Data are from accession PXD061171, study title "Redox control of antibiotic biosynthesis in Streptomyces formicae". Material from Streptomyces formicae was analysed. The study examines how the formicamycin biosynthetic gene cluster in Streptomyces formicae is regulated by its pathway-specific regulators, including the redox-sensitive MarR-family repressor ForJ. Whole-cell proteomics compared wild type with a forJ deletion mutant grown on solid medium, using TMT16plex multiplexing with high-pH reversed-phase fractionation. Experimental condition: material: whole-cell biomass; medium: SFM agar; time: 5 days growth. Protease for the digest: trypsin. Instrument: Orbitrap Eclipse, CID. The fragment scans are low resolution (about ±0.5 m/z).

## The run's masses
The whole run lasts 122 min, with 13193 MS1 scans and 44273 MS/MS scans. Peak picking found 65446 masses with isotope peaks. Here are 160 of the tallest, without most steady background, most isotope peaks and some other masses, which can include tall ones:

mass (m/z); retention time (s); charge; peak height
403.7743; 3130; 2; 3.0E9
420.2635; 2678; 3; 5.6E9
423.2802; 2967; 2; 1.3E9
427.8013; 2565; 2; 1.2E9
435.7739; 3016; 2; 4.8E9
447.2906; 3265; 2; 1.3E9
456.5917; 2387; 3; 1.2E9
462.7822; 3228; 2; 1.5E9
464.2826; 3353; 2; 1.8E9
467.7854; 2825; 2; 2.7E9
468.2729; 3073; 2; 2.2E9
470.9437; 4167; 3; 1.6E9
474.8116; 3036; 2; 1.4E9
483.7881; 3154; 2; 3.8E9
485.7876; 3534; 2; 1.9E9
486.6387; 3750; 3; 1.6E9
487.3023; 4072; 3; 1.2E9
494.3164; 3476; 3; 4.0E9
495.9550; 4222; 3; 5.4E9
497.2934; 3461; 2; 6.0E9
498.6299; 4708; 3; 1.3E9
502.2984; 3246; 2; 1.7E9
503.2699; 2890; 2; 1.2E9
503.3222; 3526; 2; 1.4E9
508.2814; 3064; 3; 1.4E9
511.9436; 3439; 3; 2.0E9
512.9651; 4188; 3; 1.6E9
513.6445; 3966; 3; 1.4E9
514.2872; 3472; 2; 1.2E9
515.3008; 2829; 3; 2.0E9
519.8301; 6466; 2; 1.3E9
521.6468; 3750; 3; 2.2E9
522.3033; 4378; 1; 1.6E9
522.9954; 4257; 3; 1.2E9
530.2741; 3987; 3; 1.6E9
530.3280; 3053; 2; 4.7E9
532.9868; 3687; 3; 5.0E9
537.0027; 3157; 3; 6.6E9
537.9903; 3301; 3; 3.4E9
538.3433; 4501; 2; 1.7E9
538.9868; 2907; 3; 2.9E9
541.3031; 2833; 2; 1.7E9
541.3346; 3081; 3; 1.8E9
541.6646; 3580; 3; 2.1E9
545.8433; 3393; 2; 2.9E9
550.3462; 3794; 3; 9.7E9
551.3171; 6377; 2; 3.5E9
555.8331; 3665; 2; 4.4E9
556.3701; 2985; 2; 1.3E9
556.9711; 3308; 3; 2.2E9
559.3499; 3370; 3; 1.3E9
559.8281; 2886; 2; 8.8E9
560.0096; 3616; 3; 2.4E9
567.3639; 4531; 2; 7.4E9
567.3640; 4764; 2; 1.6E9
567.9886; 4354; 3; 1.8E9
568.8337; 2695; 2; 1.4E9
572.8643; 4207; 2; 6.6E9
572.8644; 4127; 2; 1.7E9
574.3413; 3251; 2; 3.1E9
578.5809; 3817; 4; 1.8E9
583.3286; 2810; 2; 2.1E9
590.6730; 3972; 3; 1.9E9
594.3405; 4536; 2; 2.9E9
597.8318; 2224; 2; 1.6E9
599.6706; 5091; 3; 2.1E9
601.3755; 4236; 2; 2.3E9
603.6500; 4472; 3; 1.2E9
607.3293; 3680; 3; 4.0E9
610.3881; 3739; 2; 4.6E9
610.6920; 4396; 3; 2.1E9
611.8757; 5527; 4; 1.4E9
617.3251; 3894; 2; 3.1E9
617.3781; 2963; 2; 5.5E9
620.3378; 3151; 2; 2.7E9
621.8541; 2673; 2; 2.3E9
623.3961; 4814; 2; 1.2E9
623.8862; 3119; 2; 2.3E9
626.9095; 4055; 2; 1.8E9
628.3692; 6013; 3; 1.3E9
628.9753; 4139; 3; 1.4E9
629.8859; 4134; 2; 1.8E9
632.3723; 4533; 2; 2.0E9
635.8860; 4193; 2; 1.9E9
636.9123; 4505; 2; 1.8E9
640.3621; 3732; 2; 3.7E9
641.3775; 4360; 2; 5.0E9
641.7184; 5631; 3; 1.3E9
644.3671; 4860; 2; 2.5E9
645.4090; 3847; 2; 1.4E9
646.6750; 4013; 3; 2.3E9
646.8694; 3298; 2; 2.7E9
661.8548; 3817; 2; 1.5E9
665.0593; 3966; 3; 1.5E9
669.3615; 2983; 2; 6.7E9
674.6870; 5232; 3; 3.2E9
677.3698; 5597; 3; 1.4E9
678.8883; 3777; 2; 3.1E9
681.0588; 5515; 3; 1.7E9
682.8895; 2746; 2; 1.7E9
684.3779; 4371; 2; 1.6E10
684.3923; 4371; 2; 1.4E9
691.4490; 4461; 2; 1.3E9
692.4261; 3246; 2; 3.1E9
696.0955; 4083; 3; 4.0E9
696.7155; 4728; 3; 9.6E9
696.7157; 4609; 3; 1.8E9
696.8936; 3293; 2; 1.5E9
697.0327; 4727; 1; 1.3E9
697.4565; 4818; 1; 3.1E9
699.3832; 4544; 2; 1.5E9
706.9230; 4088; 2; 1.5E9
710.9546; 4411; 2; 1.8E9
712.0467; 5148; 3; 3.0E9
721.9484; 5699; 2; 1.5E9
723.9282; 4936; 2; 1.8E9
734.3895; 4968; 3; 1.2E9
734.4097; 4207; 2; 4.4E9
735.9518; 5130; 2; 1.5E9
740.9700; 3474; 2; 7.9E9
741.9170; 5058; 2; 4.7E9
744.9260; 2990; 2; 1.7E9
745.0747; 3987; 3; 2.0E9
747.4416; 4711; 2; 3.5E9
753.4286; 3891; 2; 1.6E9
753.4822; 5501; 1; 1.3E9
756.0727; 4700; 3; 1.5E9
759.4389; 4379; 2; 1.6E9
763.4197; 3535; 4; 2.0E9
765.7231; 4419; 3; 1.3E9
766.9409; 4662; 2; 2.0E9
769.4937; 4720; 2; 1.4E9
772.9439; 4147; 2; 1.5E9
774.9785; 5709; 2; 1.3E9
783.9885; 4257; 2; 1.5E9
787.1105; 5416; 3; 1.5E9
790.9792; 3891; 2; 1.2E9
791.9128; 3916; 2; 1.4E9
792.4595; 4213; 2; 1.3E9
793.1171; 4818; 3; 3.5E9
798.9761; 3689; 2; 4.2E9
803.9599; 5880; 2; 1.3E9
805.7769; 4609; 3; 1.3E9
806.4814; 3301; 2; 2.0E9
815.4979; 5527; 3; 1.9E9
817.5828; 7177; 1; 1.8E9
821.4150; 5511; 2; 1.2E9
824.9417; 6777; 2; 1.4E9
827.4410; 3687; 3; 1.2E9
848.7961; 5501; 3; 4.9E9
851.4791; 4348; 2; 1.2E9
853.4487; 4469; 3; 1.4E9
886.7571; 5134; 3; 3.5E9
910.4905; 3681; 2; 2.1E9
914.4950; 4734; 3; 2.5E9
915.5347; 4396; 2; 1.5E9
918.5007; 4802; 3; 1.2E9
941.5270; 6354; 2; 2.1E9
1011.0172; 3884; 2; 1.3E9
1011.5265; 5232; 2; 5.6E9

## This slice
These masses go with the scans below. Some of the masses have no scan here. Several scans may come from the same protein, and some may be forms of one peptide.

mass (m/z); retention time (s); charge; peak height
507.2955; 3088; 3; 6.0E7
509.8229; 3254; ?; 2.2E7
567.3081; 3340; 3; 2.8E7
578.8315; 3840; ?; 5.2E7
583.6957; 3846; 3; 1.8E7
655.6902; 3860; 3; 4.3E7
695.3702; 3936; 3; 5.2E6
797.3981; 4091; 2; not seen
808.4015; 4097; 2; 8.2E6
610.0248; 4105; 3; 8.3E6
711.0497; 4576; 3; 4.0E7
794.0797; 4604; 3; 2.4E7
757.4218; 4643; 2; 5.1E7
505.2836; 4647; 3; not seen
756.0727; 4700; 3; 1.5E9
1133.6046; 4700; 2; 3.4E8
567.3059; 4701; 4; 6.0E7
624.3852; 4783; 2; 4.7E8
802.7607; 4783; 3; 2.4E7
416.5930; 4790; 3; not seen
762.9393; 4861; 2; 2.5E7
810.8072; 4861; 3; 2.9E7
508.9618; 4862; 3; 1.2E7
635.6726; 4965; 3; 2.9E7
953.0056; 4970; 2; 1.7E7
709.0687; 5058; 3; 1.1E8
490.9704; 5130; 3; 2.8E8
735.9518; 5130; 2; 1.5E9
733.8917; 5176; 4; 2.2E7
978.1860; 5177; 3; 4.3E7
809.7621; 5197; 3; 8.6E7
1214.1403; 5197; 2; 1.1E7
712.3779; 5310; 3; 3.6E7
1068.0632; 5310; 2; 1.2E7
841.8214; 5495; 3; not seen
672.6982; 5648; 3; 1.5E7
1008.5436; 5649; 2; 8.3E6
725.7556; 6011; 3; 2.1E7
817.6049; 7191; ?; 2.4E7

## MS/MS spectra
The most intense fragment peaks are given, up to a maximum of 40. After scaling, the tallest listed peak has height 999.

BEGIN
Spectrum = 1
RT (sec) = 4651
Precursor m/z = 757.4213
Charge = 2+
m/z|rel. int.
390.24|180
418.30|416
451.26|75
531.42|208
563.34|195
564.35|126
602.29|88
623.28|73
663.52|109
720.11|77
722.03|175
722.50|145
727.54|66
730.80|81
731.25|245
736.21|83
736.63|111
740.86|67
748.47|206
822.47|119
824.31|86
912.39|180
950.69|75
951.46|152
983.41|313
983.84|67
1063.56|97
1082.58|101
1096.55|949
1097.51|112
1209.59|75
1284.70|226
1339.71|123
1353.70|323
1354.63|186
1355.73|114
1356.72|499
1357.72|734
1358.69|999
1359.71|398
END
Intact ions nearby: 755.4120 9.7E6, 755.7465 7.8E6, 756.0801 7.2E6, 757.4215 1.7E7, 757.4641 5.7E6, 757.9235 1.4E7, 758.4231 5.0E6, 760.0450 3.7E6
Peptide candidates:
* (+304.21)-ILAGYEMTGVR (prob. 99%)
Identified fragments: 1096.55 -> y10, 418.30 -> b1, 983.41 -> y9, 531.42 -> b2, 748.47 -> precursor-H2O²⁺, 563.34 -> y5, 390.24 -> a1, 912.39 -> y8, 951.46 -> b6, 1339.71 -> b10, 822.47 -> b5, 1097.51 -> y10 iso1, 1082.58 -> b7, 602.29 -> b3

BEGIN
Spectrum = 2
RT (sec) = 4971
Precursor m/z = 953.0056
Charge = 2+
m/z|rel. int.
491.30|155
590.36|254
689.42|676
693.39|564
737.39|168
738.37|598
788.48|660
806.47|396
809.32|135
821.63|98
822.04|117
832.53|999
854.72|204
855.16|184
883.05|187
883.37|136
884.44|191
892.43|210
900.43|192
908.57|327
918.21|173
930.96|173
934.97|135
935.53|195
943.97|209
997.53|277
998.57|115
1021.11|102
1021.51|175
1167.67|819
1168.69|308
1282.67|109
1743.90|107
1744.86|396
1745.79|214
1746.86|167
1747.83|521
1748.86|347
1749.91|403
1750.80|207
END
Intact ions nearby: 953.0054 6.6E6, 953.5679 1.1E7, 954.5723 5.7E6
Peptide candidates:
* (+304.21)-GGGFDAVLFTSSSTVR (prob. 90%)
Identified fragments: 1167.67 -> y11, 738.37 -> b5, 908.57 -> b7, 997.53 -> y9, 943.97 -> precursor-H2O²⁺, 884.44 -> y8, 1021.51 -> b8, 737.39 -> y7, 809.32 -> b6, 998.57 -> y9 iso1, 1282.67 -> y12

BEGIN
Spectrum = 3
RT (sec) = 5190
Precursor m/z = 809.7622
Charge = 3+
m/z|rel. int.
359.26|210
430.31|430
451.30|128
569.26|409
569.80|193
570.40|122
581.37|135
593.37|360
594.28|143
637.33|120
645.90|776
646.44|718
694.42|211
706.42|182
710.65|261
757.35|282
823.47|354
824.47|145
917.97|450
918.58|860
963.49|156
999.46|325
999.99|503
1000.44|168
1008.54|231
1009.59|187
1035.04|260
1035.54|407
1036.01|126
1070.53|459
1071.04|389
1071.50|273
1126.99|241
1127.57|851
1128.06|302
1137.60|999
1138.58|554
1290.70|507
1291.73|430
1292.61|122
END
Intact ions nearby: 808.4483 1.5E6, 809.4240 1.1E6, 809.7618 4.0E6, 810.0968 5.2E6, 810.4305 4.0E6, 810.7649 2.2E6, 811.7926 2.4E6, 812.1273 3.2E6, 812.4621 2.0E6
Peptide candidates:
* (+304.21)-LYLEGQEPTEEQLYAAIR (prob. 99%)
Identified fragments: 1137.60 -> b7, 1127.57 -> b17²⁺, 645.90 -> y11²⁺, 1138.58 -> b7 iso1, 1290.70 -> y11, 999.99 -> b14²⁺, 1070.53 -> b16²⁺, 917.97 -> b13²⁺, 430.31 -> y4, 1291.73 -> y11 iso1, 593.37 -> y5, 823.47 -> b4, 710.65 -> y12²⁺, 1035.04 -> b15²⁺, 1008.54 -> b6, 694.42 -> b3, 359.26 -> y3, 1009.59 -> b6 iso1, 706.42 -> y6, 963.49 -> y8, 824.47 -> b4 iso1, 594.28 -> y5 iso1, 581.37 -> b2, 637.33 -> y11-NH3²⁺ or y11-H2O²⁺

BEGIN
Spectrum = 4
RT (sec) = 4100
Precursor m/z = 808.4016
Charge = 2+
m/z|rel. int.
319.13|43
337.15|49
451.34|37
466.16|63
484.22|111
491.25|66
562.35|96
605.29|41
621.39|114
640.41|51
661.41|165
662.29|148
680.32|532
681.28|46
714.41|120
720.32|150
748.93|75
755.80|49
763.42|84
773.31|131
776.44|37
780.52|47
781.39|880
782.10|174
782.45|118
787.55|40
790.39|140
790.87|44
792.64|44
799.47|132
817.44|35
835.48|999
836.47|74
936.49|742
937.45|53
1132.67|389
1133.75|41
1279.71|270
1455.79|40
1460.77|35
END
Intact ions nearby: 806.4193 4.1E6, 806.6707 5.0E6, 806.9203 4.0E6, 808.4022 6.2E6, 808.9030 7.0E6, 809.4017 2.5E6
Peptide candidates:
* (+304.21)-GGDTTVTPVFC(+57.02)GT (prob. 90%)
Identified fragments: 835.48 -> b6, 781.39 -> y7, 936.49 -> b7, 680.32 -> y6, 1132.67 -> b9, 1279.71 -> b10, 799.47 -> precursor-H2O²⁺, 484.22 -> y4, 763.42 -> y7-H2O, 836.47 -> b6 iso1, 466.16 -> y4-H2O, 937.45 -> b7 iso1, 337.15 -> y3, 681.28 -> y6 iso1, 319.13 -> y3-H2O, 1133.75 -> b9 iso1, 817.44 -> b6-H2O

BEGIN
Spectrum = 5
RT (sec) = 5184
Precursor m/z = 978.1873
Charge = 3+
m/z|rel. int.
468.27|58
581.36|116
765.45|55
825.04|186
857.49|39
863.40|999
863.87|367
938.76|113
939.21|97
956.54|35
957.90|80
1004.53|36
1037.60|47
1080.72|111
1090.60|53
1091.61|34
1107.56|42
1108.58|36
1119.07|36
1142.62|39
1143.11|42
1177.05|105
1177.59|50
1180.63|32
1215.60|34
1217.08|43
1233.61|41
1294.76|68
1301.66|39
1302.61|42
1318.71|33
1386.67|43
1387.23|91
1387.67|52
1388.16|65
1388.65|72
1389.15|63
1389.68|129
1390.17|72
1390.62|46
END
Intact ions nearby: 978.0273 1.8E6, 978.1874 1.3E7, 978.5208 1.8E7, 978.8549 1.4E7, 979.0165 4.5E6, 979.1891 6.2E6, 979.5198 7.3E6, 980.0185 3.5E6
Peptide candidates:
* (+304.21)-YLPSPLDVEAIEGHDVK(+304.21)DPET (prob. 85%)
Identified fragments: 863.40 -> b18³⁺ or y13-H2O²⁺, 825.04 -> b17³⁺, 1389.68 -> b10, 581.36 -> b2, 938.76 -> b20³⁺, 1177.05 -> y19²⁺, 468.27 -> b1, 765.45 -> b4, 1107.56 -> y7, 1233.61 -> y20²⁺, 1301.66 -> y9, 1108.58 -> y7 iso1, 1119.07 -> y18-H2O²⁺, 1318.71 -> b9

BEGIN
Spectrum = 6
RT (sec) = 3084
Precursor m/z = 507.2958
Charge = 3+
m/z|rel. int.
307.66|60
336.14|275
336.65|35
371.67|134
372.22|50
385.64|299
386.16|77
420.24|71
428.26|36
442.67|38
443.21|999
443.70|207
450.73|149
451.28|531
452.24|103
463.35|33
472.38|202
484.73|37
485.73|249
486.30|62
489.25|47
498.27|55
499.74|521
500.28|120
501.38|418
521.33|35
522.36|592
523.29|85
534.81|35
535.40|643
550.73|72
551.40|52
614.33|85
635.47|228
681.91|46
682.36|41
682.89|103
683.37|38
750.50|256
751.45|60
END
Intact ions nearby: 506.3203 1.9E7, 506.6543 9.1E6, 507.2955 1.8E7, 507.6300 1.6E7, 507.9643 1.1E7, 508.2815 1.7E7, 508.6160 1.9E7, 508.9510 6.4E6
Peptide candidates:
* (+304.21)-N(+0.98)GHGVDLAK(+304.21) (prob. 99%)
Identified fragments: 443.21 -> b6²⁺, 535.40 -> b8²⁺, 522.36 -> y2, 451.28 -> y1, 499.74 -> b7²⁺, 501.38 -> precursor-H2O³⁺, 385.64 -> b5²⁺, 336.14 -> b4²⁺, 750.50 -> y4, 635.47 -> y3, 452.24 -> y1 iso1, 523.29 -> y2 iso1, 614.33 -> b3, 550.73 -> y8²⁺, 420.24 -> b1, 751.45 -> y4 iso1, 307.66 -> b3²⁺

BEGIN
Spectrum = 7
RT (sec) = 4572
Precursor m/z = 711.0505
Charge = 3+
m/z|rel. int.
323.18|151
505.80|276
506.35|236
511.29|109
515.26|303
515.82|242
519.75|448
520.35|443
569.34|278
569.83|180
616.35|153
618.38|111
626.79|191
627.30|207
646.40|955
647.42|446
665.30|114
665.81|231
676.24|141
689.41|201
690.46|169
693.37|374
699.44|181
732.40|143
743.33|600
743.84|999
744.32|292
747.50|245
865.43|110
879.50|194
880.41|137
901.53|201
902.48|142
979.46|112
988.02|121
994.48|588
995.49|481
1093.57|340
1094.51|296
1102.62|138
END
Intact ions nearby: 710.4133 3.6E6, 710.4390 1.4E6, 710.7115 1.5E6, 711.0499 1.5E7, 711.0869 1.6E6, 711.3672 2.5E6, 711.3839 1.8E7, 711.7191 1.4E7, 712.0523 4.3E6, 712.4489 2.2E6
Peptide candidates:
* (+304.21)-IIDTPGHVDFTVEVER (prob. 99%)
Identified fragments: 743.84 -> y13²⁺, 646.40 -> b3, 994.48 -> y8, 519.75 -> b7²⁺, 647.42 -> b3 iso1, 1093.57 -> y9, 515.26 -> y4-NH3, 1094.51 -> y9 iso1, 569.34 -> b8²⁺, 747.50 -> b4, 627.30 -> b9²⁺, 901.53 -> b6, 879.50 -> y7, 732.40 -> y6, 902.48 -> b6 iso1, 880.41 -> y7 iso1, 979.46 -> b15²⁺, 618.38 -> a3, 865.43 -> b13²⁺

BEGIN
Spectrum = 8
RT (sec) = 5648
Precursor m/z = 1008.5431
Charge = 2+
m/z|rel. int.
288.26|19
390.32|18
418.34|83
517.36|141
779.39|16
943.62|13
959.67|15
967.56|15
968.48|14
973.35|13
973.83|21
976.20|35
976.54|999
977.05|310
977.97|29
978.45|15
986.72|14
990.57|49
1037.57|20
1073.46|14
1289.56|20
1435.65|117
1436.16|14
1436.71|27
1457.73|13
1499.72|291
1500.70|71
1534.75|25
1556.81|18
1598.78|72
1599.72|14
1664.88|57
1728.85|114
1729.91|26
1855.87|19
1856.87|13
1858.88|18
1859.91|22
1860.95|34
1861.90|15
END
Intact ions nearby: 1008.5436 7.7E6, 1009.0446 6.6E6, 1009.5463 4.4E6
Peptide candidates:
* (+304.21)-LVPLSEM(+15.99)FGYVGDLR (prob. 99%)
Identified fragments: 1499.72 -> y13, 517.36 -> b2, 1728.85 -> b13, 418.34 -> b1, 1598.78 -> y14, 1500.70 -> y13 iso1, 1729.91 -> b13 iso1, 288.26 -> y2, 390.32 -> a1, 1556.81 -> b11, 1599.72 -> y14 iso1, 1457.73 -> b10, 943.62 -> b6

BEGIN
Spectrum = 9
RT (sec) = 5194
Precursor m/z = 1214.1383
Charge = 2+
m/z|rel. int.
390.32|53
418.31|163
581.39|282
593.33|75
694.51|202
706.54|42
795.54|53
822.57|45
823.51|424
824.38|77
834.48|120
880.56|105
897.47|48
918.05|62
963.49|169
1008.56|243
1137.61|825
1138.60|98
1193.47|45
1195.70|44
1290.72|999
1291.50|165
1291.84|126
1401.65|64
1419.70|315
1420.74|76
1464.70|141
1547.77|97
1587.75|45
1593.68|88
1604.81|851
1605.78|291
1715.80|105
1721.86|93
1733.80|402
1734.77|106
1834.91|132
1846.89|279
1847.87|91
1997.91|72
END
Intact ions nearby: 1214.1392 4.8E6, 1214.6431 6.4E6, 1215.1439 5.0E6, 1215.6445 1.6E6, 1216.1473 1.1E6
The same neutral mass as scan 3, at another charge and at about the same time. Shared peaks include that scan's b3, b4, b6, b7, y5, y6, y8 and y11.
Peptide candidates:
* (+304.21)-LYLEGQEPTEEQLYAAIR (prob. 99%)
Identified fragments: 1290.72 -> y11, 1604.81 -> y14, 1137.61 -> b7, 823.51 -> b4, 1733.80 -> y15, 1419.70 -> y12, 1605.78 -> y14 iso1, 581.39 -> b2, 1846.89 -> y16, 1008.56 -> b6, 694.51 -> b3, 963.49 -> y8, 418.31 -> b1, 1464.70 -> b10, 1834.91 -> b13, 834.48 -> y7, 1734.77 -> y15 iso1, 880.56 -> b5, 1715.80 -> y15-H2O, 1138.60 -> b7 iso1, 1547.77 -> y13, 1721.86 -> b12, 1847.87 -> y16 iso1, 1593.68 -> b11, 824.38 -> b4 iso1, 1420.74 -> y12 iso1, 593.33 -> y5, 1997.91 -> b14, 1401.65 -> y12-H2O, 390.32 -> a1, 795.54 -> a4, 1587.75 -> y14-NH3, 1193.47 -> y10, 706.54 -> y6

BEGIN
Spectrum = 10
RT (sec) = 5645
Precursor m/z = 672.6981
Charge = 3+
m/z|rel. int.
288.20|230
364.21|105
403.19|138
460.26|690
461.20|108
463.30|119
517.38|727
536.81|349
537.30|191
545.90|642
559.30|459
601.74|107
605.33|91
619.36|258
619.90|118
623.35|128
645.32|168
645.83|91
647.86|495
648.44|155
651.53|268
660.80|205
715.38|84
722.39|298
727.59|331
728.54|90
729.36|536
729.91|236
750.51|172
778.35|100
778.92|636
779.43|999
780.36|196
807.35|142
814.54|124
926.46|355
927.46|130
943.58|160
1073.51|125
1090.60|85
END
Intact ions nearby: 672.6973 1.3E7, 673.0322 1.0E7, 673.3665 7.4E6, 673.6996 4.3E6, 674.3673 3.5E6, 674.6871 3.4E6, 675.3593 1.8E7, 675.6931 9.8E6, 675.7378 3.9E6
The same neutral mass as scan 8, in a different charge state and at about the same time. Shared peaks include that scan's b2, b6 and y2.
Peptide candidates:
* (+304.21)-LVPLSEM(+15.99)FGYVGDLR (prob. 99%)
Identified fragments: 779.43 -> y7, 517.38 -> b2, 460.26 -> y4, 545.90 -> b7²⁺, 778.92 -> b11²⁺, 729.36 -> b10²⁺, 647.86 -> b9²⁺, 559.30 -> y5, 926.46 -> y8, 727.59 -> b4, 722.39 -> y6, 619.36 -> b8²⁺, 288.20 -> y2, 780.36 -> y7 iso1, 537.30 -> y9²⁺, 750.51 -> y13²⁺, 645.32 -> y11²⁺, 943.58 -> b6, 807.35 -> b12²⁺, 403.19 -> y3, 927.46 -> y8 iso1, 1073.51 -> y9, 814.54 -> b5, 461.20 -> y4 iso1, 601.74 -> y10²⁺, 728.54 -> b4 iso1, 1090.60 -> b7

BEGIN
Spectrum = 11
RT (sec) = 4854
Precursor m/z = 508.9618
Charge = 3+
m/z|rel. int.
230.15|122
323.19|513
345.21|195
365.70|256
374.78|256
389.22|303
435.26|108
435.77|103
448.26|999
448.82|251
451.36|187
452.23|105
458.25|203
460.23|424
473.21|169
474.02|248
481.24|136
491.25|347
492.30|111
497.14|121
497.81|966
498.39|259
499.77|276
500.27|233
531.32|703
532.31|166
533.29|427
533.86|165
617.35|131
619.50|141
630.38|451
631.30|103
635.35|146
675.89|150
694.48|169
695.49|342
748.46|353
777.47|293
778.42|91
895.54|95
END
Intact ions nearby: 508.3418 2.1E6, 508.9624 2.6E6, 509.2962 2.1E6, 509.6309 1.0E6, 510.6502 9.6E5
Peptide candidates:
* (+304.21)-TAASLFVADGLR (prob. 99%)
Identified fragments: 448.26 -> b6²⁺, 497.81 -> b7²⁺, 531.32 -> y5, 630.38 -> y6, 533.29 -> b8²⁺, 460.23 -> y4, 748.46 -> b5, 389.22 -> y7²⁺, 777.47 -> y7, 345.21 -> y3, 532.31 -> y5 iso1, 675.89 -> b11²⁺, 635.35 -> b4, 619.50 -> b10²⁺, 617.35 -> b4-H2O, 631.30 -> y6 iso1, 895.54 -> b6, 778.42 -> y7 iso1

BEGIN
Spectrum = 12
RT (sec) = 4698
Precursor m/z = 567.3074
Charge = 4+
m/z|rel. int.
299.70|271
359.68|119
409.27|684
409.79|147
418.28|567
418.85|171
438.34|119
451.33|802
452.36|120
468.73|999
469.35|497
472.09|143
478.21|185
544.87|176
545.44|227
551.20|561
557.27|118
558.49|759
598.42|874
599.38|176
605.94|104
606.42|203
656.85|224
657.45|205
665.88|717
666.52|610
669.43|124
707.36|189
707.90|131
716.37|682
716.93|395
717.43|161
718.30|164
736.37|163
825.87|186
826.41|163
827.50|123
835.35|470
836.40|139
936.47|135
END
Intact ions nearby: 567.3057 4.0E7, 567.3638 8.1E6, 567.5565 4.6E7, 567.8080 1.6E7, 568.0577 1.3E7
Peptide candidates:
* (+304.21)-GGDTTVTPVFC(+57.02)GTAFK(+304.21) (prob. 99%)
Identified fragments: 598.42 -> y2, 451.33 -> y1, 665.88 -> y9²⁺, 716.37 -> y10²⁺, 835.35 -> b6 or b14²⁺, 299.70 -> y2²⁺, 825.87 -> b14-H2O²⁺, 599.38 -> y2 iso1, 718.30 -> b5-H2O, 736.37 -> b5, 936.47 -> b7, 669.43 -> y3, 452.36 -> y1 iso1

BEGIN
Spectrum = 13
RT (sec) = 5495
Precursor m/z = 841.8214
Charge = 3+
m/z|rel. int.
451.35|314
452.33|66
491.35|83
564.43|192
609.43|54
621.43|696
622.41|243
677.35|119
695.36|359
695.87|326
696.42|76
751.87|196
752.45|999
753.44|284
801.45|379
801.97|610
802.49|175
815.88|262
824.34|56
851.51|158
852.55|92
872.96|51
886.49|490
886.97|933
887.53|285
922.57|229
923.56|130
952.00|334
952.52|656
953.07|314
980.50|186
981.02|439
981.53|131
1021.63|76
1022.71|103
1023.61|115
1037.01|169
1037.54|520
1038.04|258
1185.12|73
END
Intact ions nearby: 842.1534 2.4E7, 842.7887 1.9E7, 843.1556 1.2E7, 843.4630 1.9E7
Peptide candidates:
* (+304.21)-REEIASVGAGDIVAVMGLK(+304.21) (prob. 99%)
Identified fragments: 752.45 -> y4, 886.97 -> b15²⁺, 621.43 -> y3, 952.52 -> b16²⁺, 1037.54 -> b18²⁺, 981.02 -> b17²⁺, 801.45 -> b13²⁺, 695.36 -> b11²⁺, 451.35 -> y1, 753.44 -> y4 iso1, 622.41 -> y3 iso1, 922.57 -> y6, 751.87 -> b12²⁺, 564.43 -> y2, 851.51 -> y5, 923.56 -> y6 iso1, 852.55 -> y5 iso1, 1021.63 -> y7, 609.43 -> b9²⁺

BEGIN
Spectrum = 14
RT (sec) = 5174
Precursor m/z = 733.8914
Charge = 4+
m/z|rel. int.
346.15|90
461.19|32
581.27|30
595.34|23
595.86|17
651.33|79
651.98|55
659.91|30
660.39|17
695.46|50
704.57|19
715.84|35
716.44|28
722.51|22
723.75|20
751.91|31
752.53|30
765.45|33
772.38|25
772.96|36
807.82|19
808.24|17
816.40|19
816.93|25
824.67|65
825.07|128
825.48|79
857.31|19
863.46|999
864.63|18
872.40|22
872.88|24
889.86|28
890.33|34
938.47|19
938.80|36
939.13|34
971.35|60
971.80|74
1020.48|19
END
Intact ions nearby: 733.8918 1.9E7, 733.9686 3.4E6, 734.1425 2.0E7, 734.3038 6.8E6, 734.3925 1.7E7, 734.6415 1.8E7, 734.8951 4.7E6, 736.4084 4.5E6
The same neutral mass as scan 5, in a different charge state and at about the same time. The peaks in common include that scan's b2, b4 and b17³⁺.
Peptide candidates:
* (+304.21)-YLPSPLDVEAIEGHDVK(+304.21)DPET (prob. 99%)
Identified fragments: 863.46 -> b18³⁺ or y13-H2O²⁺, 825.07 -> b17³⁺, 346.15 -> y3, 695.46 -> b10²⁺, 715.84 -> y10²⁺, 765.45 -> b4, 461.19 -> y4, 751.91 -> b11²⁺, 581.27 -> b2, 772.38 -> y11²⁺, 872.40 -> y13²⁺

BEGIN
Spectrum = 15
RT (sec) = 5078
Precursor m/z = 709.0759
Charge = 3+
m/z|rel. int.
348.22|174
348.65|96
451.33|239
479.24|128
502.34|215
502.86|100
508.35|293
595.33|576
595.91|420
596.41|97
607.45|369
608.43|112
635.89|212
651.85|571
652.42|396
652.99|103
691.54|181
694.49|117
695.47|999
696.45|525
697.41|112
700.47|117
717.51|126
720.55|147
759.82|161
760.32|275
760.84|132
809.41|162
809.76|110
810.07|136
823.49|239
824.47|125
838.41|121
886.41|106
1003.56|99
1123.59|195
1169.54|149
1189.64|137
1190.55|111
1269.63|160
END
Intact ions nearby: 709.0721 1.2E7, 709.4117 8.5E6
Peptide candidates:
* (+304.21)-IDAITNAGEIQPFK(+304.21) (prob. 90%)
Identified fragments: 695.47 -> y3, 595.33 -> b9²⁺, 651.85 -> b10²⁺, 696.45 -> y3 iso1, 823.49 -> y4, 451.33 -> y1, 502.34 -> b7²⁺, 348.22 -> y3²⁺, 1189.64 -> b9, 717.51 -> b4, 824.47 -> y4 iso1, 838.41 -> b13²⁺, 1190.55 -> b9 iso1, 1003.56 -> b7

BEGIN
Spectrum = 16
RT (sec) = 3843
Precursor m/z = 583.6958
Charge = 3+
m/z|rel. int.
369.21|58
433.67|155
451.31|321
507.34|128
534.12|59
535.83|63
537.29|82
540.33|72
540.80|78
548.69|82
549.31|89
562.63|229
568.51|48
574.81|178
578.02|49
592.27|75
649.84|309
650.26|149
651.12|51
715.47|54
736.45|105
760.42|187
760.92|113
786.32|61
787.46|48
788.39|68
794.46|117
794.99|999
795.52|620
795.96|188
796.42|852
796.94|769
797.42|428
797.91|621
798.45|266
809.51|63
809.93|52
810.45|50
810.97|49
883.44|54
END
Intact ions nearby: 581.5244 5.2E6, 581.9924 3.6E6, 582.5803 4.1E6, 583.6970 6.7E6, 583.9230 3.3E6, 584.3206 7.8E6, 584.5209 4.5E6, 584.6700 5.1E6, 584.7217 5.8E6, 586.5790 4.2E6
Peptide candidates:
* (+304.21)-K(+304.21)EFGLDK(+304.21) (prob. 90%)
Identified fragments: 451.31 -> y1, 649.84 -> b6²⁺, 736.45 -> y4, 549.31 -> y2-NH3, 535.83 -> b4²⁺, 883.44 -> y5

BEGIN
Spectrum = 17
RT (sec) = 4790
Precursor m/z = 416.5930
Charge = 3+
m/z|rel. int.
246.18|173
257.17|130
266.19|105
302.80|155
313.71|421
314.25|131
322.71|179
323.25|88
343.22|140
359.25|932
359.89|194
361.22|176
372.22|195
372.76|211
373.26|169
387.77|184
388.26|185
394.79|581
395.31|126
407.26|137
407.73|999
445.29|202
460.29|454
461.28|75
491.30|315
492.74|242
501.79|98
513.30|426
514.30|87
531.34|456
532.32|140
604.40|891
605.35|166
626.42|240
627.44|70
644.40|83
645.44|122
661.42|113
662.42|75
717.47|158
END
Peptide candidates:
* (+304.21)-DALLATLAR (prob. 99%)
Identified fragments: 359.25 -> y3, 604.40 -> b3, 394.79 -> b5²⁺, 531.34 -> y5, 460.29 -> y4, 491.30 -> b2, 445.29 -> b6²⁺, 322.71 -> y6²⁺, 246.18 -> y2, 605.35 -> b3 iso1, 717.47 -> b4, 532.32 -> y5 iso1, 266.19 -> y5²⁺, 501.79 -> b7²⁺, 644.40 -> y6, 461.28 -> y4 iso1

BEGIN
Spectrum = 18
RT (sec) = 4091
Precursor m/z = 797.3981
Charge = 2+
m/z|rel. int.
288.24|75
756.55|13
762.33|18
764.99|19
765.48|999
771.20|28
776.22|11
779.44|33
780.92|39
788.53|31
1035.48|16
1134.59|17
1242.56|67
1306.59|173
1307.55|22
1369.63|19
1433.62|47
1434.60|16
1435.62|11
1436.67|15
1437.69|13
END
Relative to scan 8, this peptide measures about 422.29 Da lighter. Recurring here: that scan's y2. Moved by the same mass: scan 8's b10 to 1035.48 (b6 here), b11 to 1134.59 (b7 here), b13 to 1306.59 (b9 here).
Peptide candidates:
* (+304.21)-SEM(+15.99)FGYVGDLR (prob. 85%)
Identified fragments: 1306.59 -> b9, 288.24 -> y2, 779.44 -> y7, 788.53 -> precursor-H2O²⁺, 1307.55 -> b9 iso1, 1134.59 -> b7, 1035.48 -> b6

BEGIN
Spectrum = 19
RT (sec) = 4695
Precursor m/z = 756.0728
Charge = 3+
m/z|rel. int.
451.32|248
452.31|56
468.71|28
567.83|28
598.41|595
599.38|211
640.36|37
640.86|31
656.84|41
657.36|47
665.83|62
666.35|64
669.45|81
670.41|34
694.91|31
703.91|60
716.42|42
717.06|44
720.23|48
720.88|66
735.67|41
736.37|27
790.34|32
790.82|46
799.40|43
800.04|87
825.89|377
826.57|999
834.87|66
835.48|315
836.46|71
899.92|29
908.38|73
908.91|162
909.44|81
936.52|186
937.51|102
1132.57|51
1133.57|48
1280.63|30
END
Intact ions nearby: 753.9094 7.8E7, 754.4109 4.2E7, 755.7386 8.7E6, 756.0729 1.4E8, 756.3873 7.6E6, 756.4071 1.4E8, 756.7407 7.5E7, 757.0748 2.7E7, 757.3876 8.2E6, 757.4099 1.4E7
Same neutral mass as scan 12, in a different charge state and at about the same time. Shared peaks include that scan's b5, b7, y1, y2, y3, y9²⁺ and y10²⁺.
Peptide candidates:
* (+304.21)-GGDTTVTPVFC(+57.02)GTAFK(+304.21) (prob. 90%)
Identified fragments: 598.41 -> y2, 825.89 -> b14-H2O²⁺, 835.48 -> b6, 451.32 -> y1, 599.38 -> y2 iso1, 936.52 -> b7, 908.91 -> b15²⁺, 937.51 -> b7 iso1, 669.45 -> y3, 836.46 -> b6 iso1, 834.87 -> b14²⁺, 665.83 -> y9²⁺, 452.31 -> y1 iso1, 1132.57 -> b9, 799.40 -> b13²⁺, 716.42 -> y10²⁺, 656.84 -> y9-H2O²⁺, 640.36 -> b10²⁺, 670.41 -> y3 iso1, 567.83 -> y7²⁺, 736.37 -> b5

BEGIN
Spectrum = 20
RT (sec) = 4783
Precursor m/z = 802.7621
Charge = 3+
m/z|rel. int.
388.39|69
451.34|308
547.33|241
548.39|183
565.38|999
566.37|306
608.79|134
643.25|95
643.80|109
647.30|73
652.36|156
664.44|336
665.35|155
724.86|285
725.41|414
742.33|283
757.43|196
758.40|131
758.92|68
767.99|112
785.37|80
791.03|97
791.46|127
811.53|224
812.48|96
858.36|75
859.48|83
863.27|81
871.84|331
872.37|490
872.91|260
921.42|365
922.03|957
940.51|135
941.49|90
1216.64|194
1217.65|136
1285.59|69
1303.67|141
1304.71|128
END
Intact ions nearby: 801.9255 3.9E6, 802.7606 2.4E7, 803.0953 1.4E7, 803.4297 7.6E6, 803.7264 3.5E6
Peptide candidates:
* (+304.21)-IEPITDGDASYEFVNK(+304.21) (prob. 99%)
Identified fragments: 565.38 -> y2, 872.37 -> b13²⁺, 921.42 -> b14²⁺, 664.44 -> y3, 451.34 -> y1, 566.37 -> y2 iso1, 724.86 -> b11-H2O²⁺, 547.33 -> b2, 811.53 -> y4, 757.43 -> b4, 1216.64 -> b9, 652.36 -> b10²⁺, 665.35 -> y3 iso1, 1303.67 -> b10, 1217.65 -> b9 iso1, 940.51 -> y5, 608.79 -> b9²⁺, 1304.71 -> b10 iso1, 812.48 -> y4 iso1, 643.25 -> b10-H2O²⁺, 941.49 -> y5 iso1, 858.36 -> b5, 647.30 -> y3-NH3, 1285.59 -> b10-H2O

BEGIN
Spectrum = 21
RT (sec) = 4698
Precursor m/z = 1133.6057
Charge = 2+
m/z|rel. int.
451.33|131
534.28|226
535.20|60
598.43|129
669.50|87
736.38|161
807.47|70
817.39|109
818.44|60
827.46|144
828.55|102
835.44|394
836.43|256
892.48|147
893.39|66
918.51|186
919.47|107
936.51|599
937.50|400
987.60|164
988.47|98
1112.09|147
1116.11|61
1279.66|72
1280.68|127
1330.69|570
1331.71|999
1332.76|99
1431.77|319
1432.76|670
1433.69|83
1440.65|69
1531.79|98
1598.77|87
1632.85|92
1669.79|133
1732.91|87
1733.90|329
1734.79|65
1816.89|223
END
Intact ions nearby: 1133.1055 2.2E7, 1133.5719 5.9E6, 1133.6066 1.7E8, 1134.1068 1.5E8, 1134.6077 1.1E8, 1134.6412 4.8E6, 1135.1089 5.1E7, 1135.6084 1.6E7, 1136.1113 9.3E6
The same neutral mass as scan 19, at another charge and at about the same time. The peaks in common include scan 19's b5, b6, b7, y1, y2 and y3.
Peptide candidates:
* (+304.21)-GGDTTVTPVFC(+57.02)GTAFK(+304.21) (prob. 99%)
Identified fragments: 936.51 -> b7, 1330.69 -> y9, 937.50 -> b7 iso1, 835.44 -> b6, 1431.77 -> y10, 836.43 -> b6 iso1, 534.28 -> b3, 918.51 -> b7-H2O, 987.60 -> y6, 736.38 -> b5, 827.46 -> y5, 451.33 -> y1, 598.43 -> y2, 817.39 -> b6-H2O, 919.47 -> b7-H2O iso1, 988.47 -> y6 iso1, 669.50 -> y3, 1732.91 -> y13, 1279.66 -> b10, 807.47 -> a6, 535.20 -> b3 iso1

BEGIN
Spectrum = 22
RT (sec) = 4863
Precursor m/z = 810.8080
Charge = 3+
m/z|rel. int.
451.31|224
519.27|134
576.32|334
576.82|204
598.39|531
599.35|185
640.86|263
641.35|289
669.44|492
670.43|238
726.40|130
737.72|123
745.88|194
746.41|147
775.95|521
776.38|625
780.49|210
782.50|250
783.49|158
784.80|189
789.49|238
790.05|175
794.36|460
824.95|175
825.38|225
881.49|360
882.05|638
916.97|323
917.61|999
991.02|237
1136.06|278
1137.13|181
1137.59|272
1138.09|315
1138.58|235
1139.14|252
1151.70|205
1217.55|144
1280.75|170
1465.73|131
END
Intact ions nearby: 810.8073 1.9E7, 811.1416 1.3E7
Peptide candidates:
* (+304.21)-K(+304.21)PSDDEPLSALAFK(+304.21) (prob. 99%)
Identified fragments: 598.39 -> y2, 669.44 -> y3, 881.49 -> b11²⁺, 916.97 -> b12²⁺, 641.35 -> b6²⁺, 782.50 -> y4, 789.49 -> b9²⁺, 670.43 -> y3 iso1, 991.02 -> b13²⁺, 825.38 -> b10²⁺, 451.31 -> y1, 780.49 -> b9-H2O²⁺, 1151.70 -> b5, 576.82 -> b5²⁺, 745.88 -> b8²⁺, 599.35 -> y2 iso1, 1280.75 -> b6, 783.49 -> y4 iso1

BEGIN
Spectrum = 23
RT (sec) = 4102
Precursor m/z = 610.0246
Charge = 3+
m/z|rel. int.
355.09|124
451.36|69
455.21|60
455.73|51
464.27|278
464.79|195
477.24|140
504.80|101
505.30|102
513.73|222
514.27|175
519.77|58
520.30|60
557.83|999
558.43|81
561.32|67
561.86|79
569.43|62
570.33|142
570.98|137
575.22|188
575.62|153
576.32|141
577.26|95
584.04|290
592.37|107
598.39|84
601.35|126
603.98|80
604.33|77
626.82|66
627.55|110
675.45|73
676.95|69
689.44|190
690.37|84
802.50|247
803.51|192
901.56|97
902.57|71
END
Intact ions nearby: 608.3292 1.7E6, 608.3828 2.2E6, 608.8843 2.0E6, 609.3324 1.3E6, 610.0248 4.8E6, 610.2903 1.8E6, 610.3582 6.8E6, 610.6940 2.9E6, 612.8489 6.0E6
Peptide candidates:
* (+304.21)-LSAVDHVILVGGSTR (prob. 99%)
Identified fragments: 464.27 -> b6²⁺, 802.50 -> y8, 513.73 -> b7²⁺, 689.44 -> y7, 570.33 -> b8²⁺, 477.24 -> y5, 505.30 -> b2, 504.80 -> b7-H2O²⁺, 901.56 -> y9, 690.37 -> y7 iso1, 558.43 -> b3-H2O or y6-H2O, 675.45 -> b4, 902.57 -> y9 iso1, 451.36 -> y9²⁺, 561.32 -> b8-H2O²⁺, 520.30 -> y10²⁺

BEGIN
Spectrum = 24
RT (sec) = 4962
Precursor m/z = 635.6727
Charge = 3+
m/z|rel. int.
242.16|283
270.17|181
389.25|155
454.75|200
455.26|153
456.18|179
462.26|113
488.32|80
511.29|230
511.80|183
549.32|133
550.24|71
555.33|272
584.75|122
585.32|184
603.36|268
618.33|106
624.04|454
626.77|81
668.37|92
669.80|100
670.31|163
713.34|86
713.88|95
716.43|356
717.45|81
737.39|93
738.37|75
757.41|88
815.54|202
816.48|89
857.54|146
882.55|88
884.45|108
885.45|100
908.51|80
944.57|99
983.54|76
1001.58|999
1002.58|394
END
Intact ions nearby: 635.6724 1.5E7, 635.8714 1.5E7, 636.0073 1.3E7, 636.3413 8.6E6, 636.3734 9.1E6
Same neutral mass as scan 2, at another charge and at about the same time. Shared peaks include scan 2's b7, y7 and y8.
Peptide candidates:
* (+304.21)-GGGFDAVLFTSSSTVR (prob. 90%)
Identified fragments: 511.29 -> b8²⁺, 549.32 -> y5, 584.75 -> b9²⁺ or y11²⁺, 462.26 -> y4, 884.45 -> y8, 618.33 -> y6-H2O, 737.39 -> y7, 713.34 -> b12-H2O²⁺, 908.51 -> b7

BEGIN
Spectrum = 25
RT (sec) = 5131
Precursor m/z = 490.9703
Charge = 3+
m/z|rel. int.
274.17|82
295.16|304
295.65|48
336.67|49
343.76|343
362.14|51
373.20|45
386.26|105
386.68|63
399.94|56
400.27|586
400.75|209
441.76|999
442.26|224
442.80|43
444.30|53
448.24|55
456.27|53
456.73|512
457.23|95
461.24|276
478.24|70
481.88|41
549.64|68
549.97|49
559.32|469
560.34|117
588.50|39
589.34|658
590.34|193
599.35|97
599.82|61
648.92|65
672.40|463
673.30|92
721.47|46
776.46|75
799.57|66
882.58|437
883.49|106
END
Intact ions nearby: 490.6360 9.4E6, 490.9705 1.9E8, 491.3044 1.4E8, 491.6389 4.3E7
Peptide candidates:
* (+304.21)-GVQPLLDAVVR (prob. 99%)
Identified fragments: 441.76 -> y8²⁺, 589.34 -> b3, 400.27 -> b5²⁺, 456.73 -> b6²⁺, 559.32 -> y5, 672.40 -> y6, 882.58 -> y8, 343.76 -> b4²⁺, 295.16 -> b3²⁺, 461.24 -> b2, 590.34 -> b3 iso1, 560.34 -> y5 iso1, 883.49 -> y8 iso1, 599.35 -> b9²⁺, 673.30 -> y6 iso1, 274.17 -> y2, 799.57 -> b5, 648.92 -> b10²⁺, 444.30 -> y4, 362.14 -> b1, 549.97 -> b8²⁺, 336.67 -> y6²⁺, 373.20 -> y3

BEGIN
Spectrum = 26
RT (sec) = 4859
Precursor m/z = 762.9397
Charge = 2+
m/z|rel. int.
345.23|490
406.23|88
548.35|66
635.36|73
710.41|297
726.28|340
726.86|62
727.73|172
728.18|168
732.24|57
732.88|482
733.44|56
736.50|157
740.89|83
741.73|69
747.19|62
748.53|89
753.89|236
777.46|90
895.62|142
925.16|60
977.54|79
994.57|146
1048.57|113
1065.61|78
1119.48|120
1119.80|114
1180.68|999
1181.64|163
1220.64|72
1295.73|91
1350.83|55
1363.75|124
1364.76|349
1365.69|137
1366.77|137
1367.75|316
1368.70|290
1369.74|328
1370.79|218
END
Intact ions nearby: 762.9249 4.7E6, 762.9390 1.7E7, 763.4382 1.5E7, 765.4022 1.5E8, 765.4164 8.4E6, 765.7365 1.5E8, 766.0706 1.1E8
The same neutral mass as scan 11, at another charge and at about the same time. Shared peaks include scan 11's b4, b5, b6, y3 and y7.
Peptide candidates:
* (+304.21)-TAASLFVADGLR (prob. 99%)
Identified fragments: 1180.68 -> b9, 345.23 -> y3, 753.89 -> precursor-H2O²⁺, 1181.64 -> b9 iso1, 994.57 -> b7, 895.62 -> b6, 1119.80 -> y11, 1048.57 -> y10, 777.46 -> y7, 748.53 -> b5, 406.23 -> b1, 977.54 -> y9, 1065.61 -> b8, 635.36 -> b4, 1220.64 -> b10-NH3, 548.35 -> b3, 1350.83 -> b11

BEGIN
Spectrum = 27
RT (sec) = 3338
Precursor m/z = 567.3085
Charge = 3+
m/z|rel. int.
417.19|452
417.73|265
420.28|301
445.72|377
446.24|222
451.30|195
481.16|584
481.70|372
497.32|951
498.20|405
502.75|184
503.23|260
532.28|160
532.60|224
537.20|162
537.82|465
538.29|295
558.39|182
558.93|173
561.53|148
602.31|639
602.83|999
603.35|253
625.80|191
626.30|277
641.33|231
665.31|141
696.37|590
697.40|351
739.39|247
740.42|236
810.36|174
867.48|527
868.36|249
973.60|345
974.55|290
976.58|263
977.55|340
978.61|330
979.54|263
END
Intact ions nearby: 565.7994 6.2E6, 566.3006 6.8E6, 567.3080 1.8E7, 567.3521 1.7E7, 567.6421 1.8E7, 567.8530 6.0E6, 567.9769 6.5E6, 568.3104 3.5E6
Peptide candidates:
* (+304.21)-DIYHGALEPGPAR (prob. 99%)
Identified fragments: 497.32 -> y5, 602.31 -> b8²⁺, 696.37 -> b3, 481.16 -> b6²⁺, 867.48 -> y9, 537.82 -> b7²⁺, 417.19 -> b4²⁺, 498.20 -> y5 iso1, 445.72 -> b5²⁺, 697.40 -> b3 iso1, 420.28 -> b1, 626.30 -> y6, 503.23 -> y10²⁺, 868.36 -> y9 iso1, 739.39 -> y7, 641.33 -> y12²⁺, 810.36 -> y8, 561.53 -> precursor-H2O³⁺

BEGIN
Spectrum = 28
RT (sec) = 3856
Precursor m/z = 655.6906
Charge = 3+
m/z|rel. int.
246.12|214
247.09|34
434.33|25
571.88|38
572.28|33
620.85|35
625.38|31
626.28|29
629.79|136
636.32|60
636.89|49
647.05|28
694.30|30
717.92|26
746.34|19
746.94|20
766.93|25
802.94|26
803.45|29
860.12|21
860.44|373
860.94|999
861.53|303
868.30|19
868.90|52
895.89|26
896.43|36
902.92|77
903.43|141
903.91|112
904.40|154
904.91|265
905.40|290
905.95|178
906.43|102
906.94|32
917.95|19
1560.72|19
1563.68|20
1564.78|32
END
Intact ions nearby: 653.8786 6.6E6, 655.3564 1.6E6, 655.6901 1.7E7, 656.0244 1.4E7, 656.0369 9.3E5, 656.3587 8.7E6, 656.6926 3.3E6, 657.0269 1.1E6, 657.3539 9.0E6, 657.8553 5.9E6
Peptide candidates:
* (+304.21)-EK(+304.21)FEEYGLDAR (prob. 99%)
Identified fragments: 860.94 -> b9²⁺, 246.12 -> y2, 636.32 -> b5²⁺, 571.88 -> b4²⁺, 896.43 -> b10²⁺, 694.30 -> y6, 717.92 -> b6²⁺, 802.94 -> b8²⁺, 434.33 -> b1

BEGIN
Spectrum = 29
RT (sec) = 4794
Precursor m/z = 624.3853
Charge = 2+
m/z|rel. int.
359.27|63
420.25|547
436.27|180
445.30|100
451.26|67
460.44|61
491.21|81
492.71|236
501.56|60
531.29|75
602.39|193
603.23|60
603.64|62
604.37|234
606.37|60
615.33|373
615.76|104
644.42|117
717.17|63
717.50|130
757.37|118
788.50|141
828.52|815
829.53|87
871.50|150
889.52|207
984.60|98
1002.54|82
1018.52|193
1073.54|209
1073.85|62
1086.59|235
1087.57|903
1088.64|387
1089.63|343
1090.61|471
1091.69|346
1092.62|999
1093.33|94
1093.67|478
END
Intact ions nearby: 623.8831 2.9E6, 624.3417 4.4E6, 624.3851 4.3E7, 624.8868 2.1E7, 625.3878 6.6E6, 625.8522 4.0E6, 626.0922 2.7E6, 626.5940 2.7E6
Same neutral mass as scan 17, in a different charge state and at about the same time. Shared peaks include scan 17's b2, b3, b4, y3, y4, y5 and y6.
Peptide candidates:
* (+304.21)-DALLATLAR (prob. 99%)
Identified fragments: 828.52 -> y8, 420.25 -> b1, 615.33 -> precursor-H2O²⁺, 604.37 -> b3, 1073.54 -> b8, 889.52 -> b6, 871.50 -> b6-H2O, 788.50 -> b5, 717.50 -> b4, 757.37 -> y7, 644.42 -> y6, 984.60 -> b7-H2O, 829.53 -> y8 iso1, 1002.54 -> b7, 491.21 -> b2, 531.29 -> y5, 359.27 -> y3, 460.44 -> y4

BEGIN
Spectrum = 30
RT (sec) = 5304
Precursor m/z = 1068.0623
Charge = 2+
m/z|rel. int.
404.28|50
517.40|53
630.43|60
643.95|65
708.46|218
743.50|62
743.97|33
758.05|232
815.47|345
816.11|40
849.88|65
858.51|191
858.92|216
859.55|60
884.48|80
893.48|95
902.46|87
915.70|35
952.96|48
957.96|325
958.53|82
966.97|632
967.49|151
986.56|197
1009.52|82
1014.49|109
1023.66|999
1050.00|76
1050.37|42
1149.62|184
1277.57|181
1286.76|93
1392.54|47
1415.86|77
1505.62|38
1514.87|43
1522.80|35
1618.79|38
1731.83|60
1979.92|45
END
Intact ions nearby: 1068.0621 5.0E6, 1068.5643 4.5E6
Peptide candidates:
* (+304.21)-VILLDGAYHEVDSSELA (prob. 99%)
Identified fragments: 1023.66 -> b16²⁺, 966.97 -> b15²⁺, 815.47 -> b12²⁺, 957.96 -> b15-H2O²⁺, 758.05 -> b11²⁺, 708.46 -> b10²⁺, 986.56 -> b7 or y9, 858.51 -> b5, 1149.62 -> b8 or y10, 1277.57 -> y12, 1014.49 -> b16-H2O²⁺, 893.48 -> b14-H2O²⁺, 1286.76 -> b9, 902.46 -> b14²⁺, 958.53 -> a7, 1415.86 -> b10, 643.95 -> b9²⁺, 743.50 -> b4, 630.43 -> b3, 1731.83 -> y16, 517.40 -> b2, 404.28 -> b1, 1392.54 -> y13, 1514.87 -> b11, 1618.79 -> y15, 1505.62 -> y14, 915.70 -> b6

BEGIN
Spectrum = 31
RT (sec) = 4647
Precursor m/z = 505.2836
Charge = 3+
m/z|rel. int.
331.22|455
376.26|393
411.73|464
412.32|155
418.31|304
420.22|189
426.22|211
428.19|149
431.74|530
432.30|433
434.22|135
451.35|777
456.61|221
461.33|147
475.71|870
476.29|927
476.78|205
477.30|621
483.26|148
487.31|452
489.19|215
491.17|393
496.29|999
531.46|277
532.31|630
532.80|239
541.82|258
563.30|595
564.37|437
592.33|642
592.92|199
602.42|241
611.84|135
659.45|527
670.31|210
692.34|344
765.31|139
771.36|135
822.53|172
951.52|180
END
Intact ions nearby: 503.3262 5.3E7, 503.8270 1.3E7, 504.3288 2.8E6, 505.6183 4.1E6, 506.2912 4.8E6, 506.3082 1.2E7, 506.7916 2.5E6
The same neutral mass as scan 1, at another charge and at about the same time. Shared peaks include that scan's b1, b2, b3, b5, b6 and y5.
Peptide candidates:
* (+304.21)-ILAGYEMTGVR (prob. 99%)
Identified fragments: 476.29 -> b6²⁺, 592.33 -> b8²⁺, 563.30 -> y5, 659.45 -> b4, 411.73 -> b5²⁺, 331.22 -> y3, 432.30 -> y4, 692.34 -> y6, 418.31 -> b1, 531.46 -> b2, 541.82 -> b7²⁺, 602.42 -> b3, 532.80 -> b7-H2O²⁺, 456.61 -> y8²⁺, 670.31 -> b10²⁺, 951.52 -> b6, 822.53 -> b5, 428.19 -> y7²⁺, 483.26 -> y9-H2O²⁺, 611.84 -> b9-H2O²⁺

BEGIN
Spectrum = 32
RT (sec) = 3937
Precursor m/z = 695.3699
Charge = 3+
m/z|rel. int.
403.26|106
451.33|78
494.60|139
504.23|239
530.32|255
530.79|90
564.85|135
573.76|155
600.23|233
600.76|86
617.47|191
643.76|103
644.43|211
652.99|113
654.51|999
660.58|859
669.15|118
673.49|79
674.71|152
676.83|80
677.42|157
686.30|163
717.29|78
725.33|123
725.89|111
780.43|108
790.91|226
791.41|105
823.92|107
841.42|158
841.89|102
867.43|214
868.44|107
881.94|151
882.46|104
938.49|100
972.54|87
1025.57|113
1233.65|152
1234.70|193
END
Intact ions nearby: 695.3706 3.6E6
Peptide candidates:
* (+304.21)-NAVQVDGASASYLTVER (prob. 99%)
Identified fragments: 530.32 -> b8²⁺, 504.23 -> y4, 790.91 -> b13²⁺, 867.43 -> y7, 617.47 -> y5, 841.42 -> b14²⁺, 573.76 -> b9²⁺, 881.94 -> b15-H2O²⁺, 564.85 -> b9-H2O²⁺, 725.33 -> b12-H2O²⁺, 652.99 -> b11²⁺, 1025.57 -> y9, 780.43 -> y6, 868.44 -> y7 iso1, 403.26 -> y3, 938.49 -> y8, 717.29 -> b4

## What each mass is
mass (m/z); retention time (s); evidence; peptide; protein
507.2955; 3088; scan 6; (+304.21)-N(+0.98)GHGVDLAK(+304.21); dnaK
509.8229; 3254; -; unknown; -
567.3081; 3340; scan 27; (+304.21)-DIYHGALEPGPAR; Putative DNA-binding protein (A0A291QDK3)
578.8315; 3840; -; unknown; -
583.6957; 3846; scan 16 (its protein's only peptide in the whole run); (+304.21)-K(+304.21)EFGLDK(+304.21); Oligopeptide transport system permease protein OppB (A0A291QH43) (rests on one peptide)
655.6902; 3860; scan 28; (+304.21)-EK(+304.21)FEEYGLDAR; uroporphyrinogen-III C-methyltransferase (A0ABY3WDH3)
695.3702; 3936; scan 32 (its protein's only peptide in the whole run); (+304.21)-NAVQVDGASASYLTVER; Alpha/beta hydrolase fold (A0A291QLL1) (rests on one peptide)
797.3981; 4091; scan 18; (+304.21)-SEM(+15.99)FGYVGDLR; fusA
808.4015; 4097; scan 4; (+304.21)-GGDTTVTPVFC(+57.02)GT; fusA
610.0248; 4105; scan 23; (+304.21)-LSAVDHVILVGGSTR; dnaK
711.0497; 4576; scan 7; (+304.21)-IIDTPGHVDFTVEVER; fusA
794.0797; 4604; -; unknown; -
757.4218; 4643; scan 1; (+304.21)-ILAGYEMTGVR; fusA
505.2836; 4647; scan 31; (+304.21)-ILAGYEMTGVR; fusA
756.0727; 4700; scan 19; (+304.21)-GGDTTVTPVFC(+57.02)GTAFK(+304.21); fusA
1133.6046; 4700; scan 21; (+304.21)-GGDTTVTPVFC(+57.02)GTAFK(+304.21); fusA
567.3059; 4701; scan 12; (+304.21)-GGDTTVTPVFC(+57.02)GTAFK(+304.21); fusA
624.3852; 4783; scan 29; (+304.21)-DALLATLAR; Putative penicillin acylase (A0A291Q500)
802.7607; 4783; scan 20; (+304.21)-IEPITDGDASYEFVNK(+304.21); fusA
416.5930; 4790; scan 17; (+304.21)-DALLATLAR; Putative penicillin acylase (A0A291Q500)
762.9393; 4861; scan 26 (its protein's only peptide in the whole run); (+304.21)-TAASLFVADGLR; Transcriptional regulator, TetR family (A0A291QAC8) (rests on one peptide)
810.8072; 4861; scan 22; (+304.21)-K(+304.21)PSDDEPLSALAFK(+304.21); fusA
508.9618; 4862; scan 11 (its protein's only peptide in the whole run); (+304.21)-TAASLFVADGLR; Transcriptional regulator, TetR family (A0A291QAC8) (rests on one peptide)
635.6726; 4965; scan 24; (+304.21)-GGGFDAVLFTSSSTVR; uroporphyrinogen-III C-methyltransferase (A0ABY3WDH3)
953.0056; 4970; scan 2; (+304.21)-GGGFDAVLFTSSSTVR; uroporphyrinogen-III C-methyltransferase (A0ABY3WDH3)
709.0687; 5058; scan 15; (+304.21)-IDAITNAGEIQPFK(+304.21); Putative penicillin acylase (A0A291Q500)
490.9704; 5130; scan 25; (+304.21)-GVQPLLDAVVR; fusA
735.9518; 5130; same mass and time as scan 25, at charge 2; (+304.21)-GVQPLLDAVVR; fusA
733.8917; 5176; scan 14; (+304.21)-YLPSPLDVEAIEGHDVK(+304.21)DPET; fusA
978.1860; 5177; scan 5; (+304.21)-YLPSPLDVEAIEGHDVK(+304.21)DPET; fusA
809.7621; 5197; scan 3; (+304.21)-LYLEGQEPTEEQLYAAIR; fusA
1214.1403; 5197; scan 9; (+304.21)-LYLEGQEPTEEQLYAAIR; fusA
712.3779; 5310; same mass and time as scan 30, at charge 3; (+304.21)-VILLDGAYHEVDSSELA; fusA
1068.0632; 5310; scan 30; (+304.21)-VILLDGAYHEVDSSELA; fusA
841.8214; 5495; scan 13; (+304.21)-REEIASVGAGDIVAVMGLK(+304.21); fusA
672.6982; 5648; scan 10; (+304.21)-LVPLSEM(+15.99)FGYVGDLR; fusA
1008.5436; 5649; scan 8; (+304.21)-LVPLSEM(+15.99)FGYVGDLR; fusA
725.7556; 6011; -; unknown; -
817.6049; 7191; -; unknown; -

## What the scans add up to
- Scans 1, 3, 4, 5, 7, 8, 9, 10, 12, 13, 14, 18, 19, 20, 21, 22, 25, 30 and 31: 13 peptides of Elongation factor G (fusA, A0A291QDD4). These scans cover residues 84-99, 235-252, 261-276, 279-310, 315-328, 376-394, 527-542, 568-595 and 660-674 of its 708 residues.
- Scans 2, 24 and 28: 2 peptides of uroporphyrinogen-III C-methyltransferase (J4032_02975, A0ABY3WDH3). These scans cover residues 345-355 and 457-472 of its 555 residues.
- Scans 6 and 23: 2 peptides of Chaperone protein DnaK (dnaK, A0A291QK95). These scans cover residues 222-230 and 307-321 of its 617 residues.
- Scans 15, 17 and 29: 2 peptides of Putative penicillin acylase (KY5_1558c, A0A291Q500). These scans cover residues 260-273 and 879-887 of its 945 residues.